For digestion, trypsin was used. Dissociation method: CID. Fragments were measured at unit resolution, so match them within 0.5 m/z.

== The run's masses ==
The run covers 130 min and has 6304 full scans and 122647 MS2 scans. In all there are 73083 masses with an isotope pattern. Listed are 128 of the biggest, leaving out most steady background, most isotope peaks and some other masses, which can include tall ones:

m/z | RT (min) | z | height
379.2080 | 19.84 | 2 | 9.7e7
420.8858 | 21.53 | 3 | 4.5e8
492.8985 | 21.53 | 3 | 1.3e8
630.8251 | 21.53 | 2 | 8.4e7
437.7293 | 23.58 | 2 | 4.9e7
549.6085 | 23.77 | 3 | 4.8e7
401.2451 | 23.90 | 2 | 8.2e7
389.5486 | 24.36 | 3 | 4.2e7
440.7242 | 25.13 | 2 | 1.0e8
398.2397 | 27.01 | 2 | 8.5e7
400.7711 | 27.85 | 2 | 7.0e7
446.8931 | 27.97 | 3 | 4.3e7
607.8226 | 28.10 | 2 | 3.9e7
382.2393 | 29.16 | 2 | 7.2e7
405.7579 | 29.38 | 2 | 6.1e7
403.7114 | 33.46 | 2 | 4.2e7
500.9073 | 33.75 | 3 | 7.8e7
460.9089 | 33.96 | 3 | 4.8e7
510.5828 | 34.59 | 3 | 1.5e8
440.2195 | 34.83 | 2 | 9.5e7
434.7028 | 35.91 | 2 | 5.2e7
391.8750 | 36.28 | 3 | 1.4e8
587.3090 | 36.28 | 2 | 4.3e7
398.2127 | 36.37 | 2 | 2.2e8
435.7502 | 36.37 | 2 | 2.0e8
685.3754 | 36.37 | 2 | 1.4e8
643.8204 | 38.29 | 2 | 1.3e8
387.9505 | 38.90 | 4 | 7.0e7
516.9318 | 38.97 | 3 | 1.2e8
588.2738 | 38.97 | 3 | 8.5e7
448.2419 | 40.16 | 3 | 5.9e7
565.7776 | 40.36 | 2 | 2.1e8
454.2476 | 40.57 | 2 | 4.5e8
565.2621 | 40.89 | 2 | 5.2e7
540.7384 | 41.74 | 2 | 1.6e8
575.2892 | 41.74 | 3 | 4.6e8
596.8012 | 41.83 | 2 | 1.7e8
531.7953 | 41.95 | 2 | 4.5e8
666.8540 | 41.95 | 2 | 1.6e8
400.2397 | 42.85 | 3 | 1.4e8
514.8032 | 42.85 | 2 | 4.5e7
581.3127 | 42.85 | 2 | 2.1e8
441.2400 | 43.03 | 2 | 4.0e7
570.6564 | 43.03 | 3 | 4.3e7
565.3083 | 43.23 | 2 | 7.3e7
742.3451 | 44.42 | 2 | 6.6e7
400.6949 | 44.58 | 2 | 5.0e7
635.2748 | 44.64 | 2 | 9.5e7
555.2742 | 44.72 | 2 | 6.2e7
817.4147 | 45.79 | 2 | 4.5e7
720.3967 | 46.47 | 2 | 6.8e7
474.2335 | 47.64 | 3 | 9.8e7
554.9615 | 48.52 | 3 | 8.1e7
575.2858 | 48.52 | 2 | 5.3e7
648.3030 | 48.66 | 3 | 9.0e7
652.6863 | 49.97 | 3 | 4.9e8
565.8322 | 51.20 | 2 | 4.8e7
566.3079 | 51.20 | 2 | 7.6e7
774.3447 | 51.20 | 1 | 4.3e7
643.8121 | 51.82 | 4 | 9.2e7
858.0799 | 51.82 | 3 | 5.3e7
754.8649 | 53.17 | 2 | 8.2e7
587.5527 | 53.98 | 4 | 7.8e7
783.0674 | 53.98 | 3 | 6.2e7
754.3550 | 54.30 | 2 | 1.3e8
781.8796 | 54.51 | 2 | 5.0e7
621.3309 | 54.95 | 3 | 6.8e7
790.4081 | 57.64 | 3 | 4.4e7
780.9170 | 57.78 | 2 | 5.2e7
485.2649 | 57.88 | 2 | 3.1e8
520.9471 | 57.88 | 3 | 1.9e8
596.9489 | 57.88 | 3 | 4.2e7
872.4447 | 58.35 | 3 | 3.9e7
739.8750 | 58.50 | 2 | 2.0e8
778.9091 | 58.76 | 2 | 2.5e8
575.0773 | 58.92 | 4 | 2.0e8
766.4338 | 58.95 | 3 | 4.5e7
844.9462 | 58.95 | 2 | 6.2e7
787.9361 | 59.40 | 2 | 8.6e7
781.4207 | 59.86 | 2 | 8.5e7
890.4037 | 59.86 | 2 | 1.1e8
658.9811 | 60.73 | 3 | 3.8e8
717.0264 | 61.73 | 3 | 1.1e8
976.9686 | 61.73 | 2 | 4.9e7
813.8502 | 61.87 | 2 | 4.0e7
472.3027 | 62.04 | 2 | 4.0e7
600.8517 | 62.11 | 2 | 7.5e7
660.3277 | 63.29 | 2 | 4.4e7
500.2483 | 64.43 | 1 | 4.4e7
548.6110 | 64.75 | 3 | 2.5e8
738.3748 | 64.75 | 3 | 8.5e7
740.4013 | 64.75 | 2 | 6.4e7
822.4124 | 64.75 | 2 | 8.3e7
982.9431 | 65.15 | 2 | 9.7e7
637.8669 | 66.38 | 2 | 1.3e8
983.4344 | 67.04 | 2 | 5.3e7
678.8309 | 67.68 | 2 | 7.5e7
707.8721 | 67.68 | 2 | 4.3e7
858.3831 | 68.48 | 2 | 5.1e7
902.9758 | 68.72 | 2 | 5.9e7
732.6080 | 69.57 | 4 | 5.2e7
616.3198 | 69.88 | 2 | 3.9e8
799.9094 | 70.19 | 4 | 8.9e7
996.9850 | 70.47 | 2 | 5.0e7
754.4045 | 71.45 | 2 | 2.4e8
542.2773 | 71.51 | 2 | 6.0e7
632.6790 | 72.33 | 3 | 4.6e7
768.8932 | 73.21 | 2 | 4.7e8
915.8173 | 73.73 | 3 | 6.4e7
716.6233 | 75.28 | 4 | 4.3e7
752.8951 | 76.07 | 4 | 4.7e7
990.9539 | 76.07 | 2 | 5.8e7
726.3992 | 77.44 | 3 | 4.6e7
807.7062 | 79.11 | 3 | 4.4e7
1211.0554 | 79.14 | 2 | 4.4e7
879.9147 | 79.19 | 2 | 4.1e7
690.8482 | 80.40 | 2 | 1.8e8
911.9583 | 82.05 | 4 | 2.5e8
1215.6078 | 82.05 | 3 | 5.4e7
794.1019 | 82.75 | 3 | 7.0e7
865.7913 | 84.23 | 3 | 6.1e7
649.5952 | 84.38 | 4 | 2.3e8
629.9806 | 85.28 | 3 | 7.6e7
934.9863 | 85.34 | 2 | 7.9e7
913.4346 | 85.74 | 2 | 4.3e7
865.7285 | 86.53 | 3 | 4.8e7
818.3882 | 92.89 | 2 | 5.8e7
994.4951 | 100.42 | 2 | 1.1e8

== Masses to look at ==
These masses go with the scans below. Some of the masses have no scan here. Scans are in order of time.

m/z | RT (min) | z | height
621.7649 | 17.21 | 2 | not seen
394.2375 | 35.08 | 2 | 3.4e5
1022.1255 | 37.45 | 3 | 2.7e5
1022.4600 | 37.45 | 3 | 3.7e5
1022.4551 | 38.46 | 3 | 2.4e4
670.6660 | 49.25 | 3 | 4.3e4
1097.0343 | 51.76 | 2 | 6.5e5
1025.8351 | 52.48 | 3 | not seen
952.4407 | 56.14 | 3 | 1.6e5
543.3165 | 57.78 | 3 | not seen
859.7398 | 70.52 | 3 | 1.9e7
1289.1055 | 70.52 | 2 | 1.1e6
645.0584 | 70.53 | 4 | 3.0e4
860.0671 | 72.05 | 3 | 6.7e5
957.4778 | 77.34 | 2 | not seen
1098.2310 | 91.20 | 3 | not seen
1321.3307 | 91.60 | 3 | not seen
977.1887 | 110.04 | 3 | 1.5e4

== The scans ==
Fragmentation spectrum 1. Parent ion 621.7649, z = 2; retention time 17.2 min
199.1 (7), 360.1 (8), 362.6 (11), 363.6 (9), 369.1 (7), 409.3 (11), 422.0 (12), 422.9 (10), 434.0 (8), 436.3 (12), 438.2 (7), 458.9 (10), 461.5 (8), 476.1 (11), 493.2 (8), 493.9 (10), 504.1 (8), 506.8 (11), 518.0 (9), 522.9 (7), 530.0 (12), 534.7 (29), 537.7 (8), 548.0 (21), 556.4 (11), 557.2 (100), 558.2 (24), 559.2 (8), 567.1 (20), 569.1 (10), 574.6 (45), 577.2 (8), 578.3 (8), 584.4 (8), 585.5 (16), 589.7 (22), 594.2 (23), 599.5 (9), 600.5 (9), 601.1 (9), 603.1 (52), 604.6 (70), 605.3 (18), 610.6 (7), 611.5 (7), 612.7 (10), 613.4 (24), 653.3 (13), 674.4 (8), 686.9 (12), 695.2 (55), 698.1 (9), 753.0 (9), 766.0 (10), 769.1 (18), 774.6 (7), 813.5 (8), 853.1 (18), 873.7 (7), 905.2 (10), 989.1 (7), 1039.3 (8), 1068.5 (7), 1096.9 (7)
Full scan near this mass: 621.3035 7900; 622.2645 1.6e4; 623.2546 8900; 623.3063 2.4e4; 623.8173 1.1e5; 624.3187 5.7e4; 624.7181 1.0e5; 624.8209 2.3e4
Best hit: SSQSSAGAMTC[Carbamidomethyl]R, 99%
Identified fragments:
- 458.9: b5-H2O
- 530.0: b6-H2O
- 534.7: y10^2
- 548.0: b6
- 567.1: y4
- 577.2: a7
- 578.3: y11^2
- 612.7: p-H2O^2
- 695.2: y6
- 766.0: y7
- 853.1: y8

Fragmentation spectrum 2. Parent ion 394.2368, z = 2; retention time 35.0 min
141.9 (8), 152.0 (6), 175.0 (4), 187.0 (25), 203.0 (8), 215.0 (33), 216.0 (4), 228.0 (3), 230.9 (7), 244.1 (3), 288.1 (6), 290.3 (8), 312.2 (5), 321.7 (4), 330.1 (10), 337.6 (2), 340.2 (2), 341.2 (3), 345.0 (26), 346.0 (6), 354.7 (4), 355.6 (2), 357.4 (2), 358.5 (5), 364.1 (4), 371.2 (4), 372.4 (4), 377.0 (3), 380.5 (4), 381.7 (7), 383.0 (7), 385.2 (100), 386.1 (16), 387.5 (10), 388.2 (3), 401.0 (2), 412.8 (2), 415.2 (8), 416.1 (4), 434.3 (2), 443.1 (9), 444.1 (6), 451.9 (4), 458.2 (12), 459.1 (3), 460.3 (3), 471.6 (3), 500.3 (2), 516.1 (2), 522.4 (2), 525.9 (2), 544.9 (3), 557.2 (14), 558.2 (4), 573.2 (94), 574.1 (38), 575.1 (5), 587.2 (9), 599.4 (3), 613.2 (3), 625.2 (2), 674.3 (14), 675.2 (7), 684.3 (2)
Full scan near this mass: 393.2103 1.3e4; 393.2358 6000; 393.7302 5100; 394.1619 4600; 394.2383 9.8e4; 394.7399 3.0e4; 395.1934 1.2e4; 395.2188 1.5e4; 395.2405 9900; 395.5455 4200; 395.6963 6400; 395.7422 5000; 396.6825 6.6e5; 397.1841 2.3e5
Best hit: LTDIGIR, 90%
Identified fragments:
- 175.0: y1
- 187.0: a2
- 215.0: b2
- 288.1: y2
- 330.1: b3
- 345.0: y3
- 385.2: p-H2O^2
- 415.2: a4
- 443.1: b4
- 458.2: y4
- 459.1: y4 13C
- 573.2: y5
- 574.1: y5 13C
- 613.2: b6
- 674.3: y6
- 675.2: y6 13C

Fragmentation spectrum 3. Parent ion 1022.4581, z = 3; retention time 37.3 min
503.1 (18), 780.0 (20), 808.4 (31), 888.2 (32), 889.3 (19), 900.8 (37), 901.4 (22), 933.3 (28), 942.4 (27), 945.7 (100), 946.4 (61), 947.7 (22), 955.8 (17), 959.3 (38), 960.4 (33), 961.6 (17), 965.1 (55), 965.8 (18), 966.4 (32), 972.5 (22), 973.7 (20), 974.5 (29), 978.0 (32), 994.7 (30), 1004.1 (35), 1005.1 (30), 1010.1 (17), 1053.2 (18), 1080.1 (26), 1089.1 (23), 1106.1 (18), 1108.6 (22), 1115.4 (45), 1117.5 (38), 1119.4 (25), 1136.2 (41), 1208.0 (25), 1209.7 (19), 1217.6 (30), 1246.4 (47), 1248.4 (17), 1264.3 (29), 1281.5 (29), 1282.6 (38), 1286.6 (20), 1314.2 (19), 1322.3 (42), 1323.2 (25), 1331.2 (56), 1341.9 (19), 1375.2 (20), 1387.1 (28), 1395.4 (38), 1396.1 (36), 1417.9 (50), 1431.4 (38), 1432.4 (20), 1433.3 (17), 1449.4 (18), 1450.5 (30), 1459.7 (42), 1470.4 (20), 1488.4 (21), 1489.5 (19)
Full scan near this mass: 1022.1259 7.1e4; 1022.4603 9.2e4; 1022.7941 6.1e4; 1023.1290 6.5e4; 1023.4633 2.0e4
Best hit: ETPWHGQGQDQGQGPSQESAAEQGAVEKQ picked at isotope +1, 90%
Identified fragments:
- 503.1: y4
- 780.0: y15^2
- 808.4: y16^2
- 888.2: y8
- 889.3: y8 13C
- 900.8: y18^2
- 942.4: y9-NH3
- 945.7: y27^3
- 959.3: y9
- 965.1: y19^2
- 974.5: b18^2
- 1053.2: b20^2
- 1089.1: b21^2
- 1106.1: y22-H2O^2
- 1115.4: y22^2
- 1117.5: y11
- 1136.2: b10
- 1217.6: b23^2
- 1246.4: y12
- 1264.3: b11
- 1281.5: b25^2
- 1331.2: b26^2
- 1395.4: b27^2
- 1417.9: y27^2
- 1431.4: b13-H2O
- 1432.4: b13-H2O 13C
- 1449.4: b13
- 1459.7: b28^2

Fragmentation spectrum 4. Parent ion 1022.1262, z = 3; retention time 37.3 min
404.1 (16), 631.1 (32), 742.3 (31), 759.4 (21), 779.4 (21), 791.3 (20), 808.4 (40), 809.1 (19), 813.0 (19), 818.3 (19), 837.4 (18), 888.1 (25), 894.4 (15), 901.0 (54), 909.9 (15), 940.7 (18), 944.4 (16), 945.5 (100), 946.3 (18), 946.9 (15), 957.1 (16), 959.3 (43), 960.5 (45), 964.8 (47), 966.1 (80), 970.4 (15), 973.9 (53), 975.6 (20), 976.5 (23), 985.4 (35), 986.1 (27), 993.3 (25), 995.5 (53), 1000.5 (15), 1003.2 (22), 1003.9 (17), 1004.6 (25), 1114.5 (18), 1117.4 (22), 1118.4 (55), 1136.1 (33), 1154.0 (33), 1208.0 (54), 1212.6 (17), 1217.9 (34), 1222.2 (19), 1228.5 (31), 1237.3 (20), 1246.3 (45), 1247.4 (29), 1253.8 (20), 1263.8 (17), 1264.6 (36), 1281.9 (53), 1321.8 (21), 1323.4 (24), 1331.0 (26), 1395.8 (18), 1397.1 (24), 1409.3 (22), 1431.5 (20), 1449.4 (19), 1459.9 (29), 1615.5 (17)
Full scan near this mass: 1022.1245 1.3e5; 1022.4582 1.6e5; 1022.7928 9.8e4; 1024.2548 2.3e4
Best hit: ETPWHGQGQDQGQGPSQESAAEQGAVEKQ, 99%
Identified fragments:
- 404.1: y3
- 631.1: y6
- 759.4: y7
- 808.4: y16^2
- 818.3: b7-H2O
- 888.1: y8
- 901.0: y18^2
- 909.9: b17^2
- 945.5: y27^3
- 959.3: y9
- 964.8: y19^2
- 993.3: a9
- 1003.2: b9-H2O
- 1117.4: y11
- 1118.4: b10-H2O
- 1136.1: b10
- 1208.0: y24^2
- 1217.9: b23^2
- 1246.3: y12 or b24^2
- 1281.9: b25^2
- 1331.0: b26^2
- 1395.8: b27^2
- 1431.5: b13-H2O
- 1449.4: b13
- 1615.5: y16

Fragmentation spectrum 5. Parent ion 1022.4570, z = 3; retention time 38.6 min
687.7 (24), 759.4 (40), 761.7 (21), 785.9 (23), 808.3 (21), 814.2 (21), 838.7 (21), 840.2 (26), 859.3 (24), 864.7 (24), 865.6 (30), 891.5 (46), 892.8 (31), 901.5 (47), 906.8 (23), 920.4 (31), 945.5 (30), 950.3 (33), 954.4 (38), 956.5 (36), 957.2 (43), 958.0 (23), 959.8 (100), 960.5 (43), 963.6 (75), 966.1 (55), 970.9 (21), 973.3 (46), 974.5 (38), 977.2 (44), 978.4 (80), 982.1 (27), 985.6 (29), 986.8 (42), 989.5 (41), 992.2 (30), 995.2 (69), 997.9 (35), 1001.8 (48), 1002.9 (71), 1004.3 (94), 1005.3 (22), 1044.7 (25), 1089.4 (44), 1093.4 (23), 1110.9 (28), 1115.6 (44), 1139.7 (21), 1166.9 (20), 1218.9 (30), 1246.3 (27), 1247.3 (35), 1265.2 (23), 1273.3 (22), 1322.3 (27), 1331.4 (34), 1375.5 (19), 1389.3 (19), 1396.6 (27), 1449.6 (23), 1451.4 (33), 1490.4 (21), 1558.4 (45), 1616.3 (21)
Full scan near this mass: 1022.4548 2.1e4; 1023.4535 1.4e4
Best hit: ETPWHGQGQDQGQGPSQESAAEQGAVEKQ picked at isotope +1, 20%; or ETPWHGQGQDQGQ[Deamidated]GPSQESAAEQGAVEKQ, 15%; or ETPWHGQGQDQGQGPSQ[Deamidated]ESAAEQGAVEKQ, 5%; or ETPWHGQGQDQ[Deamidated]GQGPSQESAAEQGAVEKQ, 5%; or something else, 55%
Identified fragments for the first candidate:
- 759.4: y7
- 808.3: y16^2 or a7
- 945.5: y27^3
- 1044.7: b20-H2O^2
- 1089.4: b21^2
- 1246.3: b24^2 or y12
- 1322.3: b26-H2O^2
- 1331.4: b26^2
- 1449.6: b13

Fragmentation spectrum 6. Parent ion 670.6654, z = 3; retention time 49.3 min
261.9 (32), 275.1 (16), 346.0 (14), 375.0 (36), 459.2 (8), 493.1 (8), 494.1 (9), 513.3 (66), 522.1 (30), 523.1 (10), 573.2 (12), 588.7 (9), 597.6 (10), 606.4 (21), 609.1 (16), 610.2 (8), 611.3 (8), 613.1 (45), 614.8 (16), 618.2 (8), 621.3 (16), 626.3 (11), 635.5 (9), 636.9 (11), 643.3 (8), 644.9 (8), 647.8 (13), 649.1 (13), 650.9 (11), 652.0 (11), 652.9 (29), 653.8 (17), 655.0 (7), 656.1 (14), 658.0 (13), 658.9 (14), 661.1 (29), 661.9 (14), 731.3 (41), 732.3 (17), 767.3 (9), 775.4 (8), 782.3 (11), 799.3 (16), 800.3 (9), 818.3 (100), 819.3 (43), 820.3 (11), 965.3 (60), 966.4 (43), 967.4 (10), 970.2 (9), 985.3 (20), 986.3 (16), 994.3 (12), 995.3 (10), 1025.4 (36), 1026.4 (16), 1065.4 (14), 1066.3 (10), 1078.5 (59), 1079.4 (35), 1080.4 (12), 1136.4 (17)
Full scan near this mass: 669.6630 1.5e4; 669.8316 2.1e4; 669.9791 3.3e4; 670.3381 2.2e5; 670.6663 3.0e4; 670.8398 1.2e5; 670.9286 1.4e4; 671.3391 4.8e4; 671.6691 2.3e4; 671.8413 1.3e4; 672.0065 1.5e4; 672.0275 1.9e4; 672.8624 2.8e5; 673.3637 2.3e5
Best hit: RGGEERGGGLGQGVQGDAGPR, 40%; or LMPFSNQLEMSSDKGAVR, 25%; or something else, 35%
Identified fragments for the first candidate:
- 606.4: y13^2 or b13^2
- 655.0: y15-NH3^2
- 656.1: b14^2
- 782.3: b8-NH3 or y8-NH3
- 799.3: y8 or b8

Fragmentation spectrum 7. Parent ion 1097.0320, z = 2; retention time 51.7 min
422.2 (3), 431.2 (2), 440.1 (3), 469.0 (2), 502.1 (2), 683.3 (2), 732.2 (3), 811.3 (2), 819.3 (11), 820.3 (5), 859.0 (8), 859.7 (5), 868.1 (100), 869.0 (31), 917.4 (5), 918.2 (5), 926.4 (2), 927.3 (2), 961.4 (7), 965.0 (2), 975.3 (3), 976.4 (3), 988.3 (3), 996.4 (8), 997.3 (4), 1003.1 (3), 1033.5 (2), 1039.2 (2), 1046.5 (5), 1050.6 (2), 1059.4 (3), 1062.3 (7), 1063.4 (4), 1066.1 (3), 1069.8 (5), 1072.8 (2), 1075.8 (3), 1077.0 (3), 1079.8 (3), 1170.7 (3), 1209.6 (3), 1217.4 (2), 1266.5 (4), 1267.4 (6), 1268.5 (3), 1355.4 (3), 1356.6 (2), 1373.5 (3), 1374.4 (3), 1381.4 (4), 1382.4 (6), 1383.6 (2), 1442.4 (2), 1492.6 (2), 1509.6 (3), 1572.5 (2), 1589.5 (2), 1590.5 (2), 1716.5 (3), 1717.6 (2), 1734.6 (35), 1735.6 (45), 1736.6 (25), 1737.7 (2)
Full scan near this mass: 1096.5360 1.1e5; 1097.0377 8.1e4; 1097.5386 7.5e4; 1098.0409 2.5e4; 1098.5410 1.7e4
Best hit: SLASVPQQN[Deamidated]GFSGVSETAGAQR picked at isotope +1, 90%
Identified fragments:
- 440.1: b5-H2O
- 502.1: y5
- 732.2: y7
- 811.3: b8
- 819.3: y8
- 820.3: y8 13C
- 868.1: y17^2
- 917.4: y18^2
- 918.2: y9
- 975.3: y10
- 996.4: y20^2
- 1062.3: y11
- 1063.4: y11 13C
- 1217.4: b12
- 1266.5: y13
- 1355.4: b14-H2O
- 1373.5: b14
- 1374.4: b14 13C
- 1381.4: y14
- 1442.4: b15-H2O
- 1509.6: y15
- 1572.5: b16-NH3
- 1589.5: b16
- 1590.5: b16 13C
- 1716.5: y17-H2O
- 1734.6: y17
- 1735.6: y17 13C

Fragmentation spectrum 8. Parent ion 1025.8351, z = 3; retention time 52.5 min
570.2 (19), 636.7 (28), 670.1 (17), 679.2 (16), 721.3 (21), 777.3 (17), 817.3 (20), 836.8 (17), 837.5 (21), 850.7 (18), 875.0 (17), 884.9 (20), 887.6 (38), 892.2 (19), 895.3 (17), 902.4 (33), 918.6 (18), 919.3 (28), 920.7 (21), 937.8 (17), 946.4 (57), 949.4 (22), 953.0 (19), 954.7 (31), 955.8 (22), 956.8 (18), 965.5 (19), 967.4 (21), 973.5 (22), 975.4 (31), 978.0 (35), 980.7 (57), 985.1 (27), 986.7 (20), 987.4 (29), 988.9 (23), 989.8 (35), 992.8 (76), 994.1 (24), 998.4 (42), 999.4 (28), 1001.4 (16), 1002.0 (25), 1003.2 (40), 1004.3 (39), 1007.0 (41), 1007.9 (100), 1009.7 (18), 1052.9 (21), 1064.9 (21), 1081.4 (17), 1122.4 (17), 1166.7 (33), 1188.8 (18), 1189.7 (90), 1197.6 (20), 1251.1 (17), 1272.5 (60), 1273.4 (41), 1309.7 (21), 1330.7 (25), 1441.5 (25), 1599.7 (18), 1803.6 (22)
Best hit: RSNSVDTGPSSSLSTPTEPLSPTSSLGEER, 90%
Identified fragments:
- 777.3: y7
- 817.3: b8
- 902.4: b18^2
- 973.5: a10
- 975.4: y9
- 998.4: b20-H2O^2
- 1001.4: b10
- 1007.9: b20^2
- 1081.4: y21^2
- 1272.5: y12
- 1273.4: y12 13C
- 1599.7: y15

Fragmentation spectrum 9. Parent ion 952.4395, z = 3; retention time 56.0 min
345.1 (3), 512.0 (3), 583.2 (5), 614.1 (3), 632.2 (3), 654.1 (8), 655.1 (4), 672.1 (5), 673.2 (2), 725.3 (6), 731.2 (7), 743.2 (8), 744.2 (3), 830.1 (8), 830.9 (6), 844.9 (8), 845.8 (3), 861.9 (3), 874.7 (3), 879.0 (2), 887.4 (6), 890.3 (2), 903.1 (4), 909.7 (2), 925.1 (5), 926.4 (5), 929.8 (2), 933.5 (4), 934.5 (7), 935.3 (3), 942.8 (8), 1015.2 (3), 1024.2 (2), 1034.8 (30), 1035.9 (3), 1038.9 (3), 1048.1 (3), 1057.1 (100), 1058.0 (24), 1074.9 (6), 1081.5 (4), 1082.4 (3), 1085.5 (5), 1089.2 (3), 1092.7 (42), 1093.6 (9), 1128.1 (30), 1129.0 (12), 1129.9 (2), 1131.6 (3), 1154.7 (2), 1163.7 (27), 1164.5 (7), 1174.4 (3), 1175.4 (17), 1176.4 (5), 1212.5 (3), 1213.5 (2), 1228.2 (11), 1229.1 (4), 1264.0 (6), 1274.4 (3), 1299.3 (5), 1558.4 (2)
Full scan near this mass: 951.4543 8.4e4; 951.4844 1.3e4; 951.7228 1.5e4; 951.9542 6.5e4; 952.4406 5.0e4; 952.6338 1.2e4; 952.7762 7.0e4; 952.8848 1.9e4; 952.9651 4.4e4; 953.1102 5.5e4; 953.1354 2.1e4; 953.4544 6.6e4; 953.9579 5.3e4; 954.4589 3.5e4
Best hit: EEAAEAAAPASQN[Deamidated]GDDLENLEDPEKLK, 60%; or EEAAEAAAPASQ[Deamidated]NGDDLENLEDPEKLK, 10%; or something else, 30%
Identified fragments for the first candidate:
- 583.2: b6-H2O
- 654.1: b7-H2O
- 655.1: b7-H2O 13C
- 725.3: b8-H2O
- 743.2: b8
- 744.2: b8 13C
- 942.8: b19^2
- 1057.1: y19^2
- 1085.5: y9
- 1092.7: y20^2
- 1128.1: y21^2
- 1163.7: y22^2
- 1228.2: y23^2
- 1299.3: y25^2

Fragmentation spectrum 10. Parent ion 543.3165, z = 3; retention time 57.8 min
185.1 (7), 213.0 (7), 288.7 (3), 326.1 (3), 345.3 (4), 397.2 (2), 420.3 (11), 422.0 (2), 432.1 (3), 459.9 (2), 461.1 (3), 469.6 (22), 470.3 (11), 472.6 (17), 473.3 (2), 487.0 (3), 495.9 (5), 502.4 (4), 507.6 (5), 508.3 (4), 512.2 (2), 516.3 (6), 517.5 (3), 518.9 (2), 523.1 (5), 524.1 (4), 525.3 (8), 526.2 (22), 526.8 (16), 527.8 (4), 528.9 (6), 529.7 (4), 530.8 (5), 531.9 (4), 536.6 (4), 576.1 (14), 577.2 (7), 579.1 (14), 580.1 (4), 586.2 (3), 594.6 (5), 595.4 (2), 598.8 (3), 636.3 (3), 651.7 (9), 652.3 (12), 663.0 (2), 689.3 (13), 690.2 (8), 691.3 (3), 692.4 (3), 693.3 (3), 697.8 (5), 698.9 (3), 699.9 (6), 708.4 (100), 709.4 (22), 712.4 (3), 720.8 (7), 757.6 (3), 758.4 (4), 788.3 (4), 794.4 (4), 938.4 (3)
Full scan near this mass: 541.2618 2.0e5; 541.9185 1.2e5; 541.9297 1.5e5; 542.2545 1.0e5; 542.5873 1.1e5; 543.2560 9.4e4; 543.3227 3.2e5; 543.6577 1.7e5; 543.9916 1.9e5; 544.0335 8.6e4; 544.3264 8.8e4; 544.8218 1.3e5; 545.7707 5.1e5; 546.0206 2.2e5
Best hit: IVLAKINSVNQSDVK, 99%
Identified fragments:
- 185.1: a2
- 213.0: b2
- 326.1: b3
- 397.2: b4
- 420.3: b8^2
- 469.6: b9^2
- 472.6: y13^3
- 525.3: b5
- 526.8: b10^2
- 576.1: y5
- 577.2: y5 13C
- 652.3: y12^2
- 708.4: y13^2
- 938.4: b9

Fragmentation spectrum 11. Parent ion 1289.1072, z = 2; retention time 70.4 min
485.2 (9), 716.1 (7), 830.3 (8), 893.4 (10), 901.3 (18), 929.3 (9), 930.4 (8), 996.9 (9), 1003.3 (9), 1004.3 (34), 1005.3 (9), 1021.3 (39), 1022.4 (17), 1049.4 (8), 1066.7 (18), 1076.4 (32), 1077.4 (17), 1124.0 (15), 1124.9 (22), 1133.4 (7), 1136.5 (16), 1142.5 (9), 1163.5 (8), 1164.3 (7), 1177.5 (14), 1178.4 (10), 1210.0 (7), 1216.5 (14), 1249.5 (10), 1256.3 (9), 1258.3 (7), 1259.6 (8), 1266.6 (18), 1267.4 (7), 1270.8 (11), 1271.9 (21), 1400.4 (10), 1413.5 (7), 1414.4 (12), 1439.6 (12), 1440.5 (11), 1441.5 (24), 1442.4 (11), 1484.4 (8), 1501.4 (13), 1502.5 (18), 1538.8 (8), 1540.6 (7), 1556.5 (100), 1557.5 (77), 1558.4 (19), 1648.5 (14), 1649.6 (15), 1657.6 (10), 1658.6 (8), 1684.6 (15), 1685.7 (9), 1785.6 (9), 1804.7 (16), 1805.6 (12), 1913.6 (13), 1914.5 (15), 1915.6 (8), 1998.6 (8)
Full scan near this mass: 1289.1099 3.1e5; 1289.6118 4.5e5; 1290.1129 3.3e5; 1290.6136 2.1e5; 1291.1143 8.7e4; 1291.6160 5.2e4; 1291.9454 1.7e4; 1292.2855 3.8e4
Best hit: RAGAEGSSNVFSMFDQTQIQEFK, 99%
Identified fragments:
- 485.2: b5
- 716.1: b8
- 830.3: b9
- 893.4: y7
- 901.3: a10
- 929.3: b10
- 1003.3: y8-H2O
- 1004.3: y8-NH3
- 1005.3: y8-NH3 13C
- 1021.3: y8
- 1022.4: y8 13C
- 1076.4: b11
- 1077.4: b11 13C
- 1133.4: b21-H2O^2
- 1136.5: y9
- 1142.5: b21^2
- 1163.5: b12
- 1164.3: b12 13C
- 1413.5: a14
- 1414.4: y11
- 1441.5: b14
- 1442.4: b14 13C
- 1484.4: y12-NH3
- 1501.4: y12
- 1556.5: b15
- 1557.5: b15 13C
- 1648.5: y13
- 1649.6: y13 13C
- 1684.6: b16
- 1685.7: b16 13C
- 1785.6: b17
- 1913.6: b18
- 1914.5: b18 13C

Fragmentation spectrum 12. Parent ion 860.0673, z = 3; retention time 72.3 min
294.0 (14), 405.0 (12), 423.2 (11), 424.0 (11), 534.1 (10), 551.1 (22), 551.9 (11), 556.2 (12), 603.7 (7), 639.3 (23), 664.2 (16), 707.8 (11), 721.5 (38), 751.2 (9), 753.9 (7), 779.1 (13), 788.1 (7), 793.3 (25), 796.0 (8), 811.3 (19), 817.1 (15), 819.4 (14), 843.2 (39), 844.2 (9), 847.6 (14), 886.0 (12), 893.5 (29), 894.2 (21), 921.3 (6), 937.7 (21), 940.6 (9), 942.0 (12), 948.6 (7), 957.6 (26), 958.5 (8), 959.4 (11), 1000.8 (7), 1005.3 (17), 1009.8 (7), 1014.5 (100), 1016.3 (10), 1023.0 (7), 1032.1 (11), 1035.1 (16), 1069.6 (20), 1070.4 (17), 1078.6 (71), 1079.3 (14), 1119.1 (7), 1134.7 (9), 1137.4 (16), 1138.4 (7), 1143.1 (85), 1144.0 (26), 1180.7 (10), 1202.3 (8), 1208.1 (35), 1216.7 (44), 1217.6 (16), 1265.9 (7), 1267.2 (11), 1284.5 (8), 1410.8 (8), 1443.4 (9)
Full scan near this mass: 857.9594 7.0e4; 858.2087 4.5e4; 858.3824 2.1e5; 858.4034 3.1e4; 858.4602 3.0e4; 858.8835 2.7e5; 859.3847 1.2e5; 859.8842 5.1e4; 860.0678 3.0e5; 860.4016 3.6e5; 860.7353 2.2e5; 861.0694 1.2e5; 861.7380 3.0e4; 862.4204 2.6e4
Best hit: RAGAEGSSNVFSMFDQTQ[Deamidated]IQEFK, 85%; or RAGAEGSSNVFSMFDQ[Deamidated]TQIQEFK, 10%
Identified fragments for the first candidate:
- 294.0: y2
- 405.0: y3-H2O
- 423.2: y3
- 534.1: y4-NH3
- 551.1: y4
- 664.2: y5
- 721.5: b14^2
- 779.1: b15^2
- 793.3: y6
- 843.2: b16^2
- 893.5: b17^2
- 894.2: y7
- 948.6: b18-H2O^2
- 957.6: b18^2
- 1005.3: y8-NH3 or b19-H2O^2
- 1009.8: y17-H2O^2
- 1014.5: b19^2
- 1078.6: b20^2
- 1137.4: y9
- 1143.1: b21^2
- 1202.3: y22-H2O^2
- 1216.7: b22^2
- 1284.5: y10

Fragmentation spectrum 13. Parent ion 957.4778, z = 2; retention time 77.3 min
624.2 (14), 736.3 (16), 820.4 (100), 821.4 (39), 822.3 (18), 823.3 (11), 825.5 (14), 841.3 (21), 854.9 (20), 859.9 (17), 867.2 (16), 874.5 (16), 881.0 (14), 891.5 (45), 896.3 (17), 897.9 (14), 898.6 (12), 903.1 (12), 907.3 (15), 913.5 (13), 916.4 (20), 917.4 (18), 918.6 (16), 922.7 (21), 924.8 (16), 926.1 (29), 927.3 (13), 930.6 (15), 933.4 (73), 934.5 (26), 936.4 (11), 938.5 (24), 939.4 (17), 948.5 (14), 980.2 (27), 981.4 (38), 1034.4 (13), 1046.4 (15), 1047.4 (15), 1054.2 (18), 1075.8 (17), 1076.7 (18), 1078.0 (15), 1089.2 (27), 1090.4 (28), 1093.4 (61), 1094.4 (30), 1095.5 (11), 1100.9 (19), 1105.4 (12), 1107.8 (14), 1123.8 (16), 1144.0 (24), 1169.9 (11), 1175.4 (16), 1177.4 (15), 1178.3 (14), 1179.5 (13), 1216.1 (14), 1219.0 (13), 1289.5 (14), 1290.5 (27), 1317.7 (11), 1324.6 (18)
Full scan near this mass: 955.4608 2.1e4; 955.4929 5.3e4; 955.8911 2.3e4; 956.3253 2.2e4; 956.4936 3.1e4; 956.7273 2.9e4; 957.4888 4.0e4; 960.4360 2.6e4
Best hit: LAM[Oxidation]Q[Deamidated]EFMILPVGASSFR, 30%; or something else, 70%
Identified fragments:
- 624.2: y6
- 820.4: y8
- 821.4: y8 13C
- 933.4: y9
- 934.5: y9 13C
- 948.5: p-H2O^2
- 981.4: b8
- 1046.4: y10
- 1177.4: y11
- 1178.3: y11 13C
- 1290.5: b11
- 1324.6: y12

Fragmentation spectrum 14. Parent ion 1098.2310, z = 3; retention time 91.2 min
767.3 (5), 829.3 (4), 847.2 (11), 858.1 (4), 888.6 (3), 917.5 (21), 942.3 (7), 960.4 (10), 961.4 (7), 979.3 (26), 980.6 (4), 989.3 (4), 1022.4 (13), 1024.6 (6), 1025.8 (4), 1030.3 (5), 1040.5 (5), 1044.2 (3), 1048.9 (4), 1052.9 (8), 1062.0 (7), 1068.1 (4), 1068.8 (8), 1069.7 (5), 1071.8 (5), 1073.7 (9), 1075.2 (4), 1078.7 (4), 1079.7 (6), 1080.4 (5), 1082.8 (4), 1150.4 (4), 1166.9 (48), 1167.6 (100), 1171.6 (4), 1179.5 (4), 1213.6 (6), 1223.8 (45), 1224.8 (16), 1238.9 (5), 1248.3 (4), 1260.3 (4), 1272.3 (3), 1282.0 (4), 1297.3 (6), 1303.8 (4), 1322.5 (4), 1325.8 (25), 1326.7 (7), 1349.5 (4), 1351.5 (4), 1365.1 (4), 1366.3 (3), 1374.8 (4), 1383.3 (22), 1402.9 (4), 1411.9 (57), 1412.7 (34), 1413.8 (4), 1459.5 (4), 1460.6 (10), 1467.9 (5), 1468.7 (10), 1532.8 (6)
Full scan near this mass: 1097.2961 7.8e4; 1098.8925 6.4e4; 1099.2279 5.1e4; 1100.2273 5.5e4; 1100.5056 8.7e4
Best hit: DIEIGDGFLPVCSLGPGQVGHLNLGQDVSSLR, 90%
Identified fragments:
- 847.2: b8
- 917.5: y18^2
- 960.4: b9
- 961.4: b9 13C
- 979.3: y29^3
- 1022.4: y30^3
- 1068.8: y21^2
- 1167.6: y23^2
- 1223.8: y24^2
- 1297.3: y25^2
- 1325.8: y26^2
- 1383.3: y27^2
- 1411.9: y28^2
- 1468.7: y29^2
- 1532.8: y30^2

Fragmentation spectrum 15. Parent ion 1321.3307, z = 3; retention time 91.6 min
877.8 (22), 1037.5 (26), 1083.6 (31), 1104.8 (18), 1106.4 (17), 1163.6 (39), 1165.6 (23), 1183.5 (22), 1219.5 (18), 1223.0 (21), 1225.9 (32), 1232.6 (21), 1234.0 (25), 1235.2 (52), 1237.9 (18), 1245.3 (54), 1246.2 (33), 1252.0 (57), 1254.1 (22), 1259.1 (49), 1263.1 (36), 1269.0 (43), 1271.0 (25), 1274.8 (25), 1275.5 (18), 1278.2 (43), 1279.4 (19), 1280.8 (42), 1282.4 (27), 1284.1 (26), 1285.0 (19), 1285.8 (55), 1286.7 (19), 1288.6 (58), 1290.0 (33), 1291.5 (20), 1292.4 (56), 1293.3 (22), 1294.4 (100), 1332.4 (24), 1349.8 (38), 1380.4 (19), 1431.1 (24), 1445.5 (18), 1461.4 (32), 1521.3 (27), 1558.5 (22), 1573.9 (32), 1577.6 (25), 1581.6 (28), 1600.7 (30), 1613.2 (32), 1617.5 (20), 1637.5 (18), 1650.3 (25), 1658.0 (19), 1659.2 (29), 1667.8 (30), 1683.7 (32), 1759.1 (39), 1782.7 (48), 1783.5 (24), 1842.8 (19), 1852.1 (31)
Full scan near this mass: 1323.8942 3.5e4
Best hit: MLVVLLQGTRENDDVVSEDLVQQDVQDLYEAGELK picked at isotope +1, 50%; or something else, 50%
Identified fragments:
- 1037.5: y9
- 1163.6: b21^2
- 1165.6: y10
- 1291.5: b23^2
- 1683.7: b15

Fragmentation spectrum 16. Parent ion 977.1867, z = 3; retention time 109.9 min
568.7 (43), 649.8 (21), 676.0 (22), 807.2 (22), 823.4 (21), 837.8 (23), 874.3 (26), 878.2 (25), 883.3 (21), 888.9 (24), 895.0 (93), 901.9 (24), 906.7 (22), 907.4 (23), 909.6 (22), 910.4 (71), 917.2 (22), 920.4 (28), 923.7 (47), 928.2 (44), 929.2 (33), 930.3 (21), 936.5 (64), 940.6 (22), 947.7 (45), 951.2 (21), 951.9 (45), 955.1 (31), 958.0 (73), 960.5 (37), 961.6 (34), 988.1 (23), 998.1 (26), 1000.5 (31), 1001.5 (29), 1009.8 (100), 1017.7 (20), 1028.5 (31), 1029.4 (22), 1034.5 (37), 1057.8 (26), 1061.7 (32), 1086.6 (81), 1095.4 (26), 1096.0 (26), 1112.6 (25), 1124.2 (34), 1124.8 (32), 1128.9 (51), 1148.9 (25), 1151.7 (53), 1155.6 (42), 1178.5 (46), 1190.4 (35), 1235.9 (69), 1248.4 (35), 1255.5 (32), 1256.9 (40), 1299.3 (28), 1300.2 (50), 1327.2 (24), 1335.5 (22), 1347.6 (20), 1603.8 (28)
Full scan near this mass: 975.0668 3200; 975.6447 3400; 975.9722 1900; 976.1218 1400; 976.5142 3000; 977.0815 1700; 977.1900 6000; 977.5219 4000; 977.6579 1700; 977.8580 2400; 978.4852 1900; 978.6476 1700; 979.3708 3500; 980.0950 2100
Best hit: VAGM[Oxidation]LQNFEGNAVAAIAGGLVDAEALVALK picked at isotope +1, 35%; or VAGM[Oxidation]LQN[Deamidated]FEGNAVAAIAGGLVDAEALVALK, 10%; or VAGM[Oxidation]LQ[Deamidated]NFEGNAVAAIAGGLVDAEALVALK, 5%; or VAGM[Oxidation]LQNFEGN[Deamidated]AVAAIAGGLVDAEALVALK, 5%; or something else, 45%
Identified fragments for the first candidate:
- 837.8: b17^2
- 951.2: b20^2
- 1000.5: b21^2
- 1017.7: y22-H2O^2
- 1028.5: y10
- 1029.4: y10 13C
- 1248.4: b12
- 1255.5: y13
- 1300.2: b27^2
- 1335.5: b28^2
- 1347.6: b13

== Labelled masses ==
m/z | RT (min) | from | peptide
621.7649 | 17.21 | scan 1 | SSQSSAGAMTC[Carbamidomethyl]R
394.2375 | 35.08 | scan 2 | LTDIGIR
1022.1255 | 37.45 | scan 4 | ETPWHGQGQDQGQGPSQESAAEQGAVEKQ
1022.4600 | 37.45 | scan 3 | ETPWHGQGQDQGQGPSQESAAEQGAVEKQ picked at isotope +1
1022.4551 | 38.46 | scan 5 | ETPWHGQGQDQGQGPSQESAAEQGAVEKQ picked at isotope +1 (only a guess)
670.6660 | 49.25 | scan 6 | RGGEERGGGLGQGVQGDAGPR (only a guess)
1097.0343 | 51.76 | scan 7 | SLASVPQQN[Deamidated]GFSGVSETAGAQR picked at isotope +1
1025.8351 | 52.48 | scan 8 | RSNSVDTGPSSSLSTPTEPLSPTSSLGEER
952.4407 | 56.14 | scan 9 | EEAAEAAAPASQN[Deamidated]GDDLENLEDPEKLK (uncertain)
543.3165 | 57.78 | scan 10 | IVLAKINSVNQSDVK
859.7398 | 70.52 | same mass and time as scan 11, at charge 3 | RAGAEGSSNVFSMFDQTQIQEFK
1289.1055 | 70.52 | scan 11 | RAGAEGSSNVFSMFDQTQIQEFK
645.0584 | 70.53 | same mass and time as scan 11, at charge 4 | RAGAEGSSNVFSMFDQTQIQEFK
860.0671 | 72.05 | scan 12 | RAGAEGSSNVFSMFDQTQ[Deamidated]IQEFK (site uncertain)
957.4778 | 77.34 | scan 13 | LAM[Oxidation]Q[Deamidated]EFMILPVGASSFR (only a guess)
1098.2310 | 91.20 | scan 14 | DIEIGDGFLPVCSLGPGQVGHLNLGQDVSSLR
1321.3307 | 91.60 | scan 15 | MLVVLLQGTRENDDVVSEDLVQQDVQDLYEAGELK picked at isotope +1 (uncertain)
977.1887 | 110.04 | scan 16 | VAGM[Oxidation]LQNFEGNAVAAIAGGLVDAEALVALK picked at isotope +1 (only a guess)